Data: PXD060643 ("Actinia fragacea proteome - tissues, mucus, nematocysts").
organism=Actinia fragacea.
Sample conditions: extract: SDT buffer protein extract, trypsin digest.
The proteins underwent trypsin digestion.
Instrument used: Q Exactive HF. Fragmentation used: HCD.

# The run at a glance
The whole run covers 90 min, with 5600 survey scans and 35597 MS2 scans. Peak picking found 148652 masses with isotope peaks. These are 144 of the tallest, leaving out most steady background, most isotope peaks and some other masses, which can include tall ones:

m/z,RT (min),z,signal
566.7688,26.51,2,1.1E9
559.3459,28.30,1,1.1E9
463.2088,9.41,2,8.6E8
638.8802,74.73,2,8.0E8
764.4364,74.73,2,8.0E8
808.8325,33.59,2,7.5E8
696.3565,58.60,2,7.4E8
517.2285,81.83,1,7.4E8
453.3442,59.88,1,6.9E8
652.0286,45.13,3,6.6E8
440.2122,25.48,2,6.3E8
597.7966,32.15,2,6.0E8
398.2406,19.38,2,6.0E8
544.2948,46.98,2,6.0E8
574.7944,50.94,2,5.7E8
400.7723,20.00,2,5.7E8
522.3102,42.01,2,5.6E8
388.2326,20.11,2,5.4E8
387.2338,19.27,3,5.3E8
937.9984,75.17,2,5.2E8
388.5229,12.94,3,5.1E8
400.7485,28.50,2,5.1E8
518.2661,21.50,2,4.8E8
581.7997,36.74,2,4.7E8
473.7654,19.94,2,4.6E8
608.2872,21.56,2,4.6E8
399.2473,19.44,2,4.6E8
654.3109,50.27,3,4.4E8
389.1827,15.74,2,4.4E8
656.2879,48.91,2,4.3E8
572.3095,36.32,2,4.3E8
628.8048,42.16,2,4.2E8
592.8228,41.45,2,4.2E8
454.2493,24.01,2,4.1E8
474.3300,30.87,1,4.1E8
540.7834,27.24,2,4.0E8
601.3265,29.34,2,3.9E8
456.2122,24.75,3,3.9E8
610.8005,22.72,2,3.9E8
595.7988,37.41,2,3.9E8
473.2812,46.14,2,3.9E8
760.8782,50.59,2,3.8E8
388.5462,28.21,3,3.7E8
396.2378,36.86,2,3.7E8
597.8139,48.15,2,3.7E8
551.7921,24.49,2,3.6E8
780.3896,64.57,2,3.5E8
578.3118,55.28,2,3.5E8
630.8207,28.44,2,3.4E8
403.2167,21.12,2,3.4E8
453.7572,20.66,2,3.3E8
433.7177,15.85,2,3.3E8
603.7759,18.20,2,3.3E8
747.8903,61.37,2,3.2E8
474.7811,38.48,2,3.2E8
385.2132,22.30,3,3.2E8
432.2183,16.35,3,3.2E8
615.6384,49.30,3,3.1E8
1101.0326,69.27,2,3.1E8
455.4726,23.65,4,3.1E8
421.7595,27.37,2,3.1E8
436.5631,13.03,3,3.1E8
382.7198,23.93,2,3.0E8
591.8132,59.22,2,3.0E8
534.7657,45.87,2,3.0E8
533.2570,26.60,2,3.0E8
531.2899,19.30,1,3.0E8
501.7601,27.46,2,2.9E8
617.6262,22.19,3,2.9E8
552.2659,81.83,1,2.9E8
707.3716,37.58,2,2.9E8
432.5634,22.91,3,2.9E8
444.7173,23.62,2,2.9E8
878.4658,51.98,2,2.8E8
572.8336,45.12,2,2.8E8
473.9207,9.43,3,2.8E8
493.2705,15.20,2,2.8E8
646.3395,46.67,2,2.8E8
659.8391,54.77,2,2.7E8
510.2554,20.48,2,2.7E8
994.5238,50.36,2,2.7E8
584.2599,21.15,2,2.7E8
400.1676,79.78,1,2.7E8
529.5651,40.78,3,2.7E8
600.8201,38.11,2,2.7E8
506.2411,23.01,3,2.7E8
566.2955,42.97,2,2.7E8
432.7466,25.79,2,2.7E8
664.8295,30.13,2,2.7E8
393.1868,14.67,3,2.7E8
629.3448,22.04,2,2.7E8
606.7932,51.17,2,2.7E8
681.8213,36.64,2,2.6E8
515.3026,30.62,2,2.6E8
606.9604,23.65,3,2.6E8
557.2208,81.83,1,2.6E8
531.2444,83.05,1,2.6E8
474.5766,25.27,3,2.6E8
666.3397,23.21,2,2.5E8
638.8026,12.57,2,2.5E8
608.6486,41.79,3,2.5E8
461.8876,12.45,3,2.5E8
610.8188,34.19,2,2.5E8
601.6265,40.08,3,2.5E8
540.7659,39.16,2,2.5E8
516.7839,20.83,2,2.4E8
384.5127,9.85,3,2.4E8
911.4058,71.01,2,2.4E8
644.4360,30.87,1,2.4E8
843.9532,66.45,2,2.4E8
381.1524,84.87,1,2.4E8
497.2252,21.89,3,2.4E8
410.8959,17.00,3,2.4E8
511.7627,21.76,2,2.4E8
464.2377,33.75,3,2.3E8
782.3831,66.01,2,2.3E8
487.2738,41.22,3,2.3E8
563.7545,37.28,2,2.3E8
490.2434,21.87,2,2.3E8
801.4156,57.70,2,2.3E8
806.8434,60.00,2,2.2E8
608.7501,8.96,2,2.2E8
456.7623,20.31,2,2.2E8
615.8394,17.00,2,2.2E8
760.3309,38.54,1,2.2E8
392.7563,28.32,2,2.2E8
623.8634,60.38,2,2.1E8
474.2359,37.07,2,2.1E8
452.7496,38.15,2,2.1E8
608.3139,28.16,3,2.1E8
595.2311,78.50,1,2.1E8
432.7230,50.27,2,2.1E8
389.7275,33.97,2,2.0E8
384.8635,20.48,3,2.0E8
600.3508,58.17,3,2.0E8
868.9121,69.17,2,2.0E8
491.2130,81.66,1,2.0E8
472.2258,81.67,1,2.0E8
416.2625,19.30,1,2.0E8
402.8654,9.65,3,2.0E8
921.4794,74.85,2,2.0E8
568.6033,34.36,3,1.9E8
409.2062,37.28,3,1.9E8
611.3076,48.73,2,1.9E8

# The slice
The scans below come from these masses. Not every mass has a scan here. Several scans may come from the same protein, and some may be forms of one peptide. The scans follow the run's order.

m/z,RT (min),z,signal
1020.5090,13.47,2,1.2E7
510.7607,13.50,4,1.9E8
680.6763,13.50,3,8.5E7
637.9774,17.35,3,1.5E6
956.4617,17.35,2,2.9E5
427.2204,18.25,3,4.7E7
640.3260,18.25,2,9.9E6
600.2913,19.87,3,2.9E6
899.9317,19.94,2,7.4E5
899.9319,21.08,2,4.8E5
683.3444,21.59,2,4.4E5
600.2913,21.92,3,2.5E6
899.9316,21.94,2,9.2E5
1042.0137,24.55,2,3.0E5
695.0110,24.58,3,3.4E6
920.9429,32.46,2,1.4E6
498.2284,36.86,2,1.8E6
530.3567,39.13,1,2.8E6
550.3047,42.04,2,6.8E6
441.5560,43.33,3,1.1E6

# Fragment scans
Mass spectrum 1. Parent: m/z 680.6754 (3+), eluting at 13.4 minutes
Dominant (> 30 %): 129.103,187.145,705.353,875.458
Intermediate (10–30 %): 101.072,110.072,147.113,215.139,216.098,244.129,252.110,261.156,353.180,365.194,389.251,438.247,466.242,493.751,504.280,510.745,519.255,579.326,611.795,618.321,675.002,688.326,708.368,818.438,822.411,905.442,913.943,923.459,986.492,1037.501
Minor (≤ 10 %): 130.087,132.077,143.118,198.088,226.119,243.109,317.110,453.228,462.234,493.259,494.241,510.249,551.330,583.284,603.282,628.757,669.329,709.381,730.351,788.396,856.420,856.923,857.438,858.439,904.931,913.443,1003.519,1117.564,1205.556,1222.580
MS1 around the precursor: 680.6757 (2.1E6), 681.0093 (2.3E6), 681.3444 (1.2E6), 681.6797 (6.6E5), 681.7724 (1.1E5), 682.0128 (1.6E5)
Interpretation: TINHLENTNQGLSNDKNK
Conf.: 99%
Protein: Major antigen-like (LOC116302485, A0A6P8ILG1, Actinia tenebrosa)
Peak identities:
ion	m/z
y1	147.113
y2	261.156
y3	389.251
y4	504.280
y5	618.321
y6	705.353
y6++	353.180
y7	818.438
y8	875.458
y9	1003.519
y10	1117.564
y15++	856.420
y16++	913.443
b2	215.139
b4	466.242
b5	579.326
b6	708.368
b7	822.411
b8	923.459
b8++	462.234
b9	1037.501
b9++	519.255
b10++	583.284
b11	1222.580
b11++	611.795
y1-H2O	129.103
y1-NH3	130.087
y2-NH3	244.129
y6-NH3	688.326
y8-NH3	858.439
y9-NH3	986.492
y9-H2O++	493.259
y9-NH3++	493.751
y16-NH3++	904.931
b8-H2O	905.442
b8-H2O++	453.228
b9-H2O++	510.249
b9-NH3++	510.745
b11-NH3	1205.556
b11-NH3++	603.282
a2	187.145
a4	438.247
a5	551.330
precursor-NH3+++	675.002
internal NT-H2O	198.088
internal NT	216.098
internal NQ	243.109
internal NH	252.110
internal SND	317.110
internal INH	365.194
immonium Q	101.072
immonium H	110.072
y15++ 13C	856.923
y16++ 13C	913.943

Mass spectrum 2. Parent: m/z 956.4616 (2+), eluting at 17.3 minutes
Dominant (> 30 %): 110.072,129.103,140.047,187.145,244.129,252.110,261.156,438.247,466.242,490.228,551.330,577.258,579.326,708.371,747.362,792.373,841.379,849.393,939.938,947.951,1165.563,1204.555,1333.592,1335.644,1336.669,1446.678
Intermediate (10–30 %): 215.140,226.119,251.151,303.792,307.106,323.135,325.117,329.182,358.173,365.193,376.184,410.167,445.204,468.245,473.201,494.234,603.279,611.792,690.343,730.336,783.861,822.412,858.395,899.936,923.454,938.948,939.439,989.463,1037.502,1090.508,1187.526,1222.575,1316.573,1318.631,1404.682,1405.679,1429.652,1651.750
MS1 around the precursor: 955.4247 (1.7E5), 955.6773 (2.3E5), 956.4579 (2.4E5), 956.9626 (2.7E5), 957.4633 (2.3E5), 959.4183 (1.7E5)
Against scan 1, the neutral mass is about 128.10 Da lighter. The peaks in common include scan 1's b4, b5, b6, b7, b8, b9, b11 and b11++. Moved by the same mass: scan 1's y3 to 261.156 (y2 here), y4 to 376.184 (y3 here), y5 to 490.228 (y4 here), y6 to 577.258 (y5 here), y7 to 690.343 (y6 here).
Interpretation: TINHLENTNQGLSNDKN
Conf.: 99%
Protein: Major antigen-like (LOC116302485, A0A6P8ILG1, Actinia tenebrosa)
Peak identities:
ion	m/z
y2	261.156
y3	376.184
y4	490.228
y5	577.258
y6	690.343
y7	747.362
y9	989.463
y10	1090.508
y11	1204.555
y12	1333.592
y13	1446.678
y14++	792.373
y15++	849.393
b2	215.140
b3	329.182
b4	466.242
b5	579.326
b6	708.371
b7	822.412
b8	923.454
b9	1037.502
b10	1165.563
b11	1222.575
b11++	611.792
b15	1651.750
y2-NH3	244.129
y3-H2O	358.173
y4-NH3	473.201
y7-NH3	730.336
y8-NH3	858.395
y11-NH3	1187.526
y12-NH3	1316.573
y13-NH3	1429.652
y14-NH3++	783.861
b11-NH3++	603.279
b12-NH3	1318.631
b13-H2O	1404.682
b13-NH3	1405.679
a2	187.145
a4	438.247
a5	551.330
precursor-NH3++	947.951
internal HL	251.151
internal NH	252.110
internal INH	365.193
internal SNDK	445.204
internal NHLE	494.234
immonium H	110.072

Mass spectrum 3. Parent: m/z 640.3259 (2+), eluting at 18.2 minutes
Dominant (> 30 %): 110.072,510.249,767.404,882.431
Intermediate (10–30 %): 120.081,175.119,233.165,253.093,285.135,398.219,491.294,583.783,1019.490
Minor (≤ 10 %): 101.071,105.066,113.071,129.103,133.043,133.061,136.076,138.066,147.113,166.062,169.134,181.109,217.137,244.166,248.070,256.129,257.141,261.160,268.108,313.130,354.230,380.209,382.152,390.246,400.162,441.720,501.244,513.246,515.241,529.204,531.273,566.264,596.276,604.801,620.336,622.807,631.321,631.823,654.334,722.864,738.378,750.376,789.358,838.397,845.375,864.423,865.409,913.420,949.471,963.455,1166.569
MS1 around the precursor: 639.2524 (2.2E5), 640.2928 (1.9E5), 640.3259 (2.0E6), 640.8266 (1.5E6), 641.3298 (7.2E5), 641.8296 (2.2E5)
Interpretation: LFHDFETSKR
Conf.: 99%
Protein: Major antigen-like (LOC116302485, A0A6P8ILG1, Actinia tenebrosa)
Peak identities:
ion	m/z
y1	175.119
y3	390.246
y4	491.294
y5	620.336
y6	767.404
y7	882.431
y7++	441.720
y8	1019.490
y8++	510.249
y9	1166.569
y9++	583.783
b2	261.160
b3	398.219
b4	513.246
b6	789.358
y6-NH3	750.376
y7-H2O	864.423
y7-NH3	865.409
y8-H2O++	501.244
b3-H2O	380.209
a2	233.165
precursor-H2O++	631.321
internal HD	253.093
internal FH-CO	257.141
internal FH	285.135
internal FHD	400.162
internal HDFE	529.204
immonium H	110.072
immonium F	120.081
precursor-H2O++ 13C	631.823

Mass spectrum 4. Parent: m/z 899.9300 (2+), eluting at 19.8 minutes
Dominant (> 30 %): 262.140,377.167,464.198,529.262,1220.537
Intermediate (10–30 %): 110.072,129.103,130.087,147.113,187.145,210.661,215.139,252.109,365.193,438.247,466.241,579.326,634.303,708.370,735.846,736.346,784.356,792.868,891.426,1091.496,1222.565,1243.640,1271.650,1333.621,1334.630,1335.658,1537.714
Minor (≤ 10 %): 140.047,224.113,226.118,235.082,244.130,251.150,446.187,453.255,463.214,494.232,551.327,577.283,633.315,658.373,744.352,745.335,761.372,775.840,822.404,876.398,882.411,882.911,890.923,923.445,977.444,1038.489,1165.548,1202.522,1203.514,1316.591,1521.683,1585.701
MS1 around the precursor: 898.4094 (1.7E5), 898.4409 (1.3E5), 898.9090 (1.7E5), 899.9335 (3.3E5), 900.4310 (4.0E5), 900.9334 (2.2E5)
Against scan 2, this peptide measures about 113.06 Da lighter. Shared peaks include scan 2's b2, b4, b5, b6, b7, b8, b10 and b11. Moved by the same mass: that scan's y4 to 377.167 (y3 here), y5 to 464.198 (y4 here), y6 to 577.283 (y5 here), y7 to 634.303 (y6 here), y9 to 876.398 (y8 here).
Interpretation: TINHLENTNQGLSN[Deamidated]DK
Conf.: 99%
Protein: Major antigen-like (LOC116302485, A0A6P8ILG1, Actinia tenebrosa)
Peak identities:
ion	m/z
y1	147.113
y2	262.140
y3	377.167
y4	464.198
y5	577.283
y6	634.303
y8	876.398
y9	977.444
y10	1091.496
y11	1220.537
y12	1333.621
y13++	735.846
y14++	792.868
b2	215.139
b4	466.241
b5	579.326
b6	708.370
b7	822.404
b8	923.445
b10	1165.548
b11	1222.565
b12	1335.658
b14	1537.714
y1-H2O	129.103
y1-NH3	130.087
y2-H2O	244.130
y4-H2O	446.187
y7-H2O	744.352
y7-NH3	745.335
y11-H2O	1202.522
y11-NH3	1203.514
y12-NH3	1316.591
y14-NH3++	784.356
a2	187.145
a4	438.247
a5	551.327
precursor-H2O++	890.923
precursor-NH3++	891.426
internal NH-CO	224.113
internal HL	251.150
internal NH	252.109
internal INH	365.193
internal NHLE	494.232
immonium H	110.072
y13++ 13C	736.346
y12 13C	1334.630

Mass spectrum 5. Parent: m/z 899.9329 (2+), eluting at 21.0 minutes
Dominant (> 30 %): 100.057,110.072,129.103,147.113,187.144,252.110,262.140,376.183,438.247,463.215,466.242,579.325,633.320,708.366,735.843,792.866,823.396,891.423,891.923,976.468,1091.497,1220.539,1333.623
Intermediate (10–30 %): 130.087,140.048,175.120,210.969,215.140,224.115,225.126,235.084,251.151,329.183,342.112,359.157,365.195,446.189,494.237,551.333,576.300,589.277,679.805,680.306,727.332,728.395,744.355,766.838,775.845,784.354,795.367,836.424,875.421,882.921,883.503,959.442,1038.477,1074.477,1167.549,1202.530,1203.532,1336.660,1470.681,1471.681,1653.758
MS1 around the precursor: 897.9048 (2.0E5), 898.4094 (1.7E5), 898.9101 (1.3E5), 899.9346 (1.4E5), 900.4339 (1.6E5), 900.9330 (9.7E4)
Same precursor as scan 4. A modification may sit on another residue here, which would move the fragments between the two sites. Recurring here: scan 4's b6, y1, y2, y10, y11, y12, y13++ and y14++.
Interpretation: TINHLEN[Deamidated]TNQGLSNDK
Conf.: 99%
Protein: Major antigen-like (LOC116302485, A0A6P8ILG1, Actinia tenebrosa)
Peak identities:
ion	m/z
y1	147.113
y2	262.140
y3	376.183
y4	463.215
y5	576.300
y6	633.320
y8	875.421
y9	976.468
y10	1091.497
y11	1220.539
y12	1333.623
y13	1470.681
y13++	735.843
y14++	792.866
b2	215.140
b3	329.183
b4	466.242
b5	579.325
b6	708.366
b7	823.396
b9	1038.477
b12	1336.660
y1-H2O	129.103
y1-NH3	130.087
y3-NH3	359.157
y4-NH3	446.189
y7-NH3	744.355
y9-NH3	959.442
y10-NH3	1074.477
y11-H2O	1202.530
y13-NH3++	727.332
y14-NH3++	784.354
a2	187.144
a4	438.247
a5	551.333
precursor-NH3++	891.423
internal NH-CO	224.115
internal HL	251.151
internal NH	252.110
internal INH	365.195
internal NHLE	494.237
immonium H	110.072
precursor-NH3++ 13C	891.923
y13 13C	1471.681

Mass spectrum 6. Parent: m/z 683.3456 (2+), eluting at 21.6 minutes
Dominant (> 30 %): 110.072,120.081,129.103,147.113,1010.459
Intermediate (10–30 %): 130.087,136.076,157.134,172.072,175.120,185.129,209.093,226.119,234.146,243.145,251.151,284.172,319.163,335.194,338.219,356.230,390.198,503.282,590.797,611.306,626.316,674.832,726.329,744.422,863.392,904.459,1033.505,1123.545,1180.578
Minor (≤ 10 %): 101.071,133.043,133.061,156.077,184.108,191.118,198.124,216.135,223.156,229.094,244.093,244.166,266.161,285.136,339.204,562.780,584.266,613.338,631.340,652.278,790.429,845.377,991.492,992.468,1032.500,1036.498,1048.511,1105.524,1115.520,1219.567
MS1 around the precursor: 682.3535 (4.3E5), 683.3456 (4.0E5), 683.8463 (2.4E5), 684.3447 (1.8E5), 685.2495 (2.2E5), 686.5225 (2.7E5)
Interpretation: NKLFHDFETSK
Conf.: 99%
Protein: Major antigen-like (LOC116302485, A0A6P8ILG1, Actinia tenebrosa)
Peak identities:
ion	m/z
y1	147.113
y2	234.146
y3	335.194
y5	611.306
y6	726.329
y7	863.392
y8	1010.459
y9	1123.545
b2	243.145
b3	356.230
b10	1219.567
y1-H2O	129.103
y1-NH3	130.087
y2-H2O	216.135
y7-H2O	845.377
y9-H2O	1105.524
b2-NH3	226.119
b3-H2O	338.219
b3-NH3	339.204
b9-NH3	1115.520
precursor-NH3++	674.832
internal FH	285.136
immonium H	110.072
immonium F	120.081

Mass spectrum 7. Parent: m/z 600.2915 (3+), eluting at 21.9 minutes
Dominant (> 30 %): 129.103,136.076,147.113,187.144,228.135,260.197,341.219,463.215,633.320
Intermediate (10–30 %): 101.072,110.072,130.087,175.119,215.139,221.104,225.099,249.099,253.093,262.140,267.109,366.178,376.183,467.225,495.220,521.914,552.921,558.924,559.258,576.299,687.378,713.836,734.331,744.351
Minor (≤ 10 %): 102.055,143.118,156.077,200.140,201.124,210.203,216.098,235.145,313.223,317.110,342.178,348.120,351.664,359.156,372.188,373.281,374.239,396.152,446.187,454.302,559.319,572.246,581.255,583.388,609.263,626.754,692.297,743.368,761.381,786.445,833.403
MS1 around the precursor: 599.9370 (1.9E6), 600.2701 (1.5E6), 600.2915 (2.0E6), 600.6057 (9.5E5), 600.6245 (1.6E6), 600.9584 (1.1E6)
Same neutral mass as scan 5, at another charge. A modification may sit on another residue here, which would move the fragments between the two sites. Recurring here: that scan's b2, y1, y2, y3, y4, y5 and y6.
Interpretation: TIN[Deamidated]HLENTNQGLSNDK
Conf.: 85%
Other contenders: TINHLEN[Deamidated]TNQGLSNDK (5%)
Localization is not certain.
Protein: Major antigen-like (LOC116302485, A0A6P8ILG1, Actinia tenebrosa)
Peak identities for the leading candidate:
ion	m/z
y1	147.113
y2	262.140
y3	376.183
y4	463.215
y5	576.299
y6	633.320
y7	761.381
b2	215.139
b4	467.225
y1-H2O	129.103
y1-NH3	130.087
y3-NH3	359.156
y4-NH3	446.187
y7-H2O	743.368
y7-NH3	744.351
y7-H2O++	372.188
a2	187.144
internal SND	317.110
internal IN[Deamidated]H	366.178
internal N[Deamidated]HLE	495.220
immonium Q	101.072
immonium E	102.055
immonium H	110.072

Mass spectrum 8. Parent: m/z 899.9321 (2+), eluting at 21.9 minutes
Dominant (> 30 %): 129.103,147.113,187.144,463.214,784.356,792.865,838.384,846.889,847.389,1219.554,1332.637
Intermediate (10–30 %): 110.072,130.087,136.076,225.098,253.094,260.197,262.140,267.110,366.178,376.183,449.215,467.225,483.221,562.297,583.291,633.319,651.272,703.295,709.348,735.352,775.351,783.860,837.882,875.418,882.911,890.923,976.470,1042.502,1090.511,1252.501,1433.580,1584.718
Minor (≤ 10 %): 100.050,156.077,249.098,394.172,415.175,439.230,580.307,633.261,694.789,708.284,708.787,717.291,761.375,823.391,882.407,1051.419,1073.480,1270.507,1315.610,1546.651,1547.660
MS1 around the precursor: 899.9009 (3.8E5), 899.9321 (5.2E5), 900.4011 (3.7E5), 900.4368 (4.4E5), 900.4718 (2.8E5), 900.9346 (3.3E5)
The same precursor as scan 5. A modification may sit on another residue here, which would move the fragments between the two sites. Recurring here: that scan's y1, y2, y3, y4, y6, y8, y9 and y14++.
Interpretation: TIN[Deamidated]HLENTNQGLSNDK
Conf.: 99%
Protein: Major antigen-like (LOC116302485, A0A6P8ILG1, Actinia tenebrosa)
Peak identities:
ion	m/z
y1	147.113
y2	262.140
y3	376.183
y4	463.214
y6	633.319
y7	761.375
y8	875.418
y9	976.470
y10	1090.511
y11	1219.554
y12	1332.637
y13++	735.352
y14	1584.718
y14++	792.865
b4	467.225
b5	580.307
b6	709.348
b7	823.391
y1-H2O	129.103
y1-NH3	130.087
y10-NH3	1073.480
y12-NH3	1315.610
y14-H2O++	783.860
y14-NH3++	784.356
b4-H2O	449.215
b5-H2O	562.297
a2	187.144
a4	439.230
precursor-H2O++	890.923
internal N[Deamidated]H-CO	225.098
internal N[Deamidated]H	253.094
internal IN[Deamidated]H	366.178
immonium H	110.072

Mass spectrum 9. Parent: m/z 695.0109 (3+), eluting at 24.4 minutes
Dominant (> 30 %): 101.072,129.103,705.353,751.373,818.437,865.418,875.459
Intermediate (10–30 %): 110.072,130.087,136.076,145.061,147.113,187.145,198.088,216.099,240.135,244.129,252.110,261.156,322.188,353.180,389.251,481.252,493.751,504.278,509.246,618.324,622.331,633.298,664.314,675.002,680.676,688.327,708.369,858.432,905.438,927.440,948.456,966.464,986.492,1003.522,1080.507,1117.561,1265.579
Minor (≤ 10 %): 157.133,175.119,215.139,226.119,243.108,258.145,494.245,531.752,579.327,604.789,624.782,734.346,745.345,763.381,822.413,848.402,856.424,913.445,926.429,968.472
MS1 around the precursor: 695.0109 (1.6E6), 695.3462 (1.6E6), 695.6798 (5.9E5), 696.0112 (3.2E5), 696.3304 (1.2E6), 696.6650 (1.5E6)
Against scan 1, the neutral mass is about 43.01 Da heavier. Shared peaks include scan 1's y6, y6++, y7, y8, y9, y10, y15++ and y16++. Shifted by that mass: scan 1's b2 to 258.145, b4 to 509.246, b5 to 622.331, b6 to 751.373, b7 to 865.418.
Interpretation: [Carbamyl]-TINHLENTNQGLSNDKNK
Conf.: 90%
Protein: Major antigen-like (LOC116302485, A0A6P8ILG1, Actinia tenebrosa)
Peak identities:
ion	m/z
y1	147.113
y2	261.156
y3	389.251
y4	504.278
y5	618.324
y6	705.353
y6++	353.180
y7	818.437
y8	875.459
y9	1003.522
y10	1117.561
y15++	856.424
y16++	913.445
b1	145.061
b2	258.145
b4	509.246
b5	622.331
b6	751.373
b7	865.418
b8	966.464
b9	1080.507
b10++	604.789
b11	1265.579
b11++	633.298
y1-H2O	129.103
y1-NH3	130.087
y2-NH3	244.129
y6-NH3	688.327
y8-NH3	858.432
y9-NH3	986.492
y9-NH3++	493.751
b2-H2O	240.135
b6-NH3	734.346
b8-H2O	948.456
b9-H2O++	531.752
b11-NH3++	624.782
a4	481.252
internal NT-H2O	198.088
internal NT	216.099
internal NQ	243.108
internal NH	252.110
immonium Q	101.072
immonium H	110.072

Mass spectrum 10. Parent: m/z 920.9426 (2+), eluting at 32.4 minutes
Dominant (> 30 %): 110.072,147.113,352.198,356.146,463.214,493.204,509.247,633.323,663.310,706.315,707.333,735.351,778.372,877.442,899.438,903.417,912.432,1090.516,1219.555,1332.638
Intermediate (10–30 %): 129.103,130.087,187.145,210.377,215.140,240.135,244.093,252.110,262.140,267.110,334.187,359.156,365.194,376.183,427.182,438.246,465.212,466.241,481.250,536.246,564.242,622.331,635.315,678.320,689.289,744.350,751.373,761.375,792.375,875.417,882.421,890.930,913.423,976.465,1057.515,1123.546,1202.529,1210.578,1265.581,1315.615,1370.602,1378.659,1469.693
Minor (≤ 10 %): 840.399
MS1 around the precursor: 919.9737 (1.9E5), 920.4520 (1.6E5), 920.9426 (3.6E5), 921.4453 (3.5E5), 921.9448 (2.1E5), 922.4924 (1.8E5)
Compared with scan 9, the neutral mass is about 242.14 Da lighter. Recurring here: scan 9's b4, b5, b6, b11 and y1. Shifted by that mass: that scan's y4 to 262.140 (y2 here), y5 to 376.183 (y3 here), y6 to 463.214 (y4 here), y8 to 633.323 (y6 here), y9 to 761.375 (y7 here).
Interpretation: [Carbamyl]-TINHLENTNQGLSNDK
Conf.: 85%
Other contenders: none of these (15%)
Protein: Major antigen-like (LOC116302485, A0A6P8ILG1, Actinia tenebrosa)
Peak identities:
ion	m/z
y1	147.113
y2	262.140
y3	376.183
y4	463.214
y6	633.323
y7	761.375
y8	875.417
y9	976.465
y10	1090.516
y11	1219.555
y12	1332.638
y13	1469.693
y13++	735.351
y14++	792.375
b4	509.247
b5	622.331
b6	751.373
b11	1265.581
b12	1378.659
y1-H2O	129.103
y1-NH3	130.087
y3-NH3	359.156
y7-NH3	744.350
y11-NH3	1202.529
y12-NH3	1315.615
y15-NH3++	840.399
b2-H2O	240.135
a4	481.250
precursor-NH3++	912.432
internal EN	244.093
internal NH	252.110
internal INH	365.194
immonium H	110.072

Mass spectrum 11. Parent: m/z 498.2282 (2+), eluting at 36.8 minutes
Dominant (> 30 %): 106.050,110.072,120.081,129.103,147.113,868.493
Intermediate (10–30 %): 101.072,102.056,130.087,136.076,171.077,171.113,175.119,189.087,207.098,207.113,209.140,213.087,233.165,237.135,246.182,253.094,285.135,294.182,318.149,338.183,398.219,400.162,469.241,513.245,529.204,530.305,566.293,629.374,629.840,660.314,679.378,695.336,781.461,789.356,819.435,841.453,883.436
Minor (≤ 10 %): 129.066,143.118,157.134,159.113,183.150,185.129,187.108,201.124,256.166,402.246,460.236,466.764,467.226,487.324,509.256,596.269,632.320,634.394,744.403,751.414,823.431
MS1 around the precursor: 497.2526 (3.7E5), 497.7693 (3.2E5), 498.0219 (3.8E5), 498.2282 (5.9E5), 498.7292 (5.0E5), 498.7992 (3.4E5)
Relative to scan 3, this peptide measures about 284.20 Da lighter. The peaks in common include scan 3's b3, b4 and b6. Moved by the same mass: scan 3's y3 to 106.050 (y1 here), y4 to 207.098 (y2 here).
Interpretation: LFHDFETS
Conf.: 95%
Protein: Major antigen-like (LOC116302485, A0A6P8ILG1, Actinia tenebrosa)
Peak identities:
ion	m/z
y1	106.050
y2	207.098
b3	398.219
b4	513.245
b5	660.314
b6	789.356
y2-H2O	189.087
a2	233.165
a5	632.320
internal FHD	400.162
internal HDFE	529.204
immonium E	102.056
immonium H	110.072
immonium F	120.081

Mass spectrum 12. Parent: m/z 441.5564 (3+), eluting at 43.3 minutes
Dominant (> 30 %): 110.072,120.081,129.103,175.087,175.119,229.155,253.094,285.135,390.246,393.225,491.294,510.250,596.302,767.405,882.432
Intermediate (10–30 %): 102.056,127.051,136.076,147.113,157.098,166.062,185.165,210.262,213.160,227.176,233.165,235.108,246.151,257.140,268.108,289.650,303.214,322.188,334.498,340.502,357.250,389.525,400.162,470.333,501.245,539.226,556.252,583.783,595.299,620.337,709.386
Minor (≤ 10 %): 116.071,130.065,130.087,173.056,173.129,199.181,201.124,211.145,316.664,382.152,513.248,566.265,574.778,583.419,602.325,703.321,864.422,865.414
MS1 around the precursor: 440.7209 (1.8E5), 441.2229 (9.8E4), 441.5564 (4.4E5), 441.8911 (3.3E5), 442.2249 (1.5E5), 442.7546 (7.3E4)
Against scan 3, this peptide measures about 43.01 Da heavier. Shared peaks include that scan's y1, y3, y4, y5, y6, y7, y8++ and y9++. Moved by the same mass: scan 3's b4 to 556.252.
Interpretation: [Carbamyl]-LFHDFETSKR
Conf.: 90%
Protein: Major antigen-like (LOC116302485, A0A6P8ILG1, Actinia tenebrosa)
Peak identities:
ion	m/z
y1	175.119
y2	303.214
y3	390.246
y4	491.294
y4++	246.151
y5	620.337
y6	767.405
y7	882.432
y8++	510.250
y8+++	340.502
y9++	583.783
y9+++	389.525
b1	157.098
b4	556.252
b5	703.321
b9++	574.778
y5-H2O	602.325
y7-H2O	864.422
y7-NH3	865.414
y8-H2O++	501.245
b9-NH3++	566.265
a1	129.103
internal HD	253.094
internal FH-CO	257.140
internal FH	285.135
internal FHD	400.162
immonium E	102.056
immonium H	110.072
immonium F	120.081

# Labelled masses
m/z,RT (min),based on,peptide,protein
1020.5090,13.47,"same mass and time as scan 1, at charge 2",TINHLENTNQGLSNDKNK,Major antigen-like (A0A6P8ILG1)
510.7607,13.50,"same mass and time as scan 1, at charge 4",TINHLENTNQGLSNDKNK,Major antigen-like (A0A6P8ILG1)
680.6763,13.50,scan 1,TINHLENTNQGLSNDKNK,Major antigen-like (A0A6P8ILG1)
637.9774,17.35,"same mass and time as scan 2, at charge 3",TINHLENTNQGLSNDKN,Major antigen-like (A0A6P8ILG1)
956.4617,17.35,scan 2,TINHLENTNQGLSNDKN,Major antigen-like (A0A6P8ILG1)
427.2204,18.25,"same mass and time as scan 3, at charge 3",LFHDFETSKR,Major antigen-like (A0A6P8ILG1)
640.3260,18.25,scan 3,LFHDFETSKR,Major antigen-like (A0A6P8ILG1)
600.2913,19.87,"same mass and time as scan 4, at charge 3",TINHLENTNQGLSN[Deamidated]DK,Major antigen-like (A0A6P8ILG1)
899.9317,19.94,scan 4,TINHLENTNQGLSN[Deamidated]DK,Major antigen-like (A0A6P8ILG1)
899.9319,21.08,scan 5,TINHLEN[Deamidated]TNQGLSNDK,Major antigen-like (A0A6P8ILG1)
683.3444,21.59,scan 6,NKLFHDFETSK,Major antigen-like (A0A6P8ILG1)
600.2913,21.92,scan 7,TIN[Deamidated]HLENTNQGLSNDK (site uncertain),Major antigen-like (A0A6P8ILG1)
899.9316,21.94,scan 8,TIN[Deamidated]HLENTNQGLSNDK,Major antigen-like (A0A6P8ILG1)
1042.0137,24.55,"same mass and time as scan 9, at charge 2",[Carbamyl]-TINHLENTNQGLSNDKNK,Major antigen-like (A0A6P8ILG1)
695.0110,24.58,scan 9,[Carbamyl]-TINHLENTNQGLSNDKNK,Major antigen-like (A0A6P8ILG1)
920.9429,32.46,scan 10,[Carbamyl]-TINHLENTNQGLSNDK,Major antigen-like (A0A6P8ILG1)
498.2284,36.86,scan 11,LFHDFETS,Major antigen-like (A0A6P8ILG1)
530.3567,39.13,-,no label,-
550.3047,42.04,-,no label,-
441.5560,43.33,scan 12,[Carbamyl]-LFHDFETSKR,Major antigen-like (A0A6P8ILG1)

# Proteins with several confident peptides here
- Scans 1, 2, 3, 4, 5, 6, 7, 8, 9, 10, 11 and 12: 6 peptides of Major antigen-like (LOC116302485, A0A6P8ILG1, Actinia tenebrosa). These scans cover residues 2460-2487 of its 2835 residues.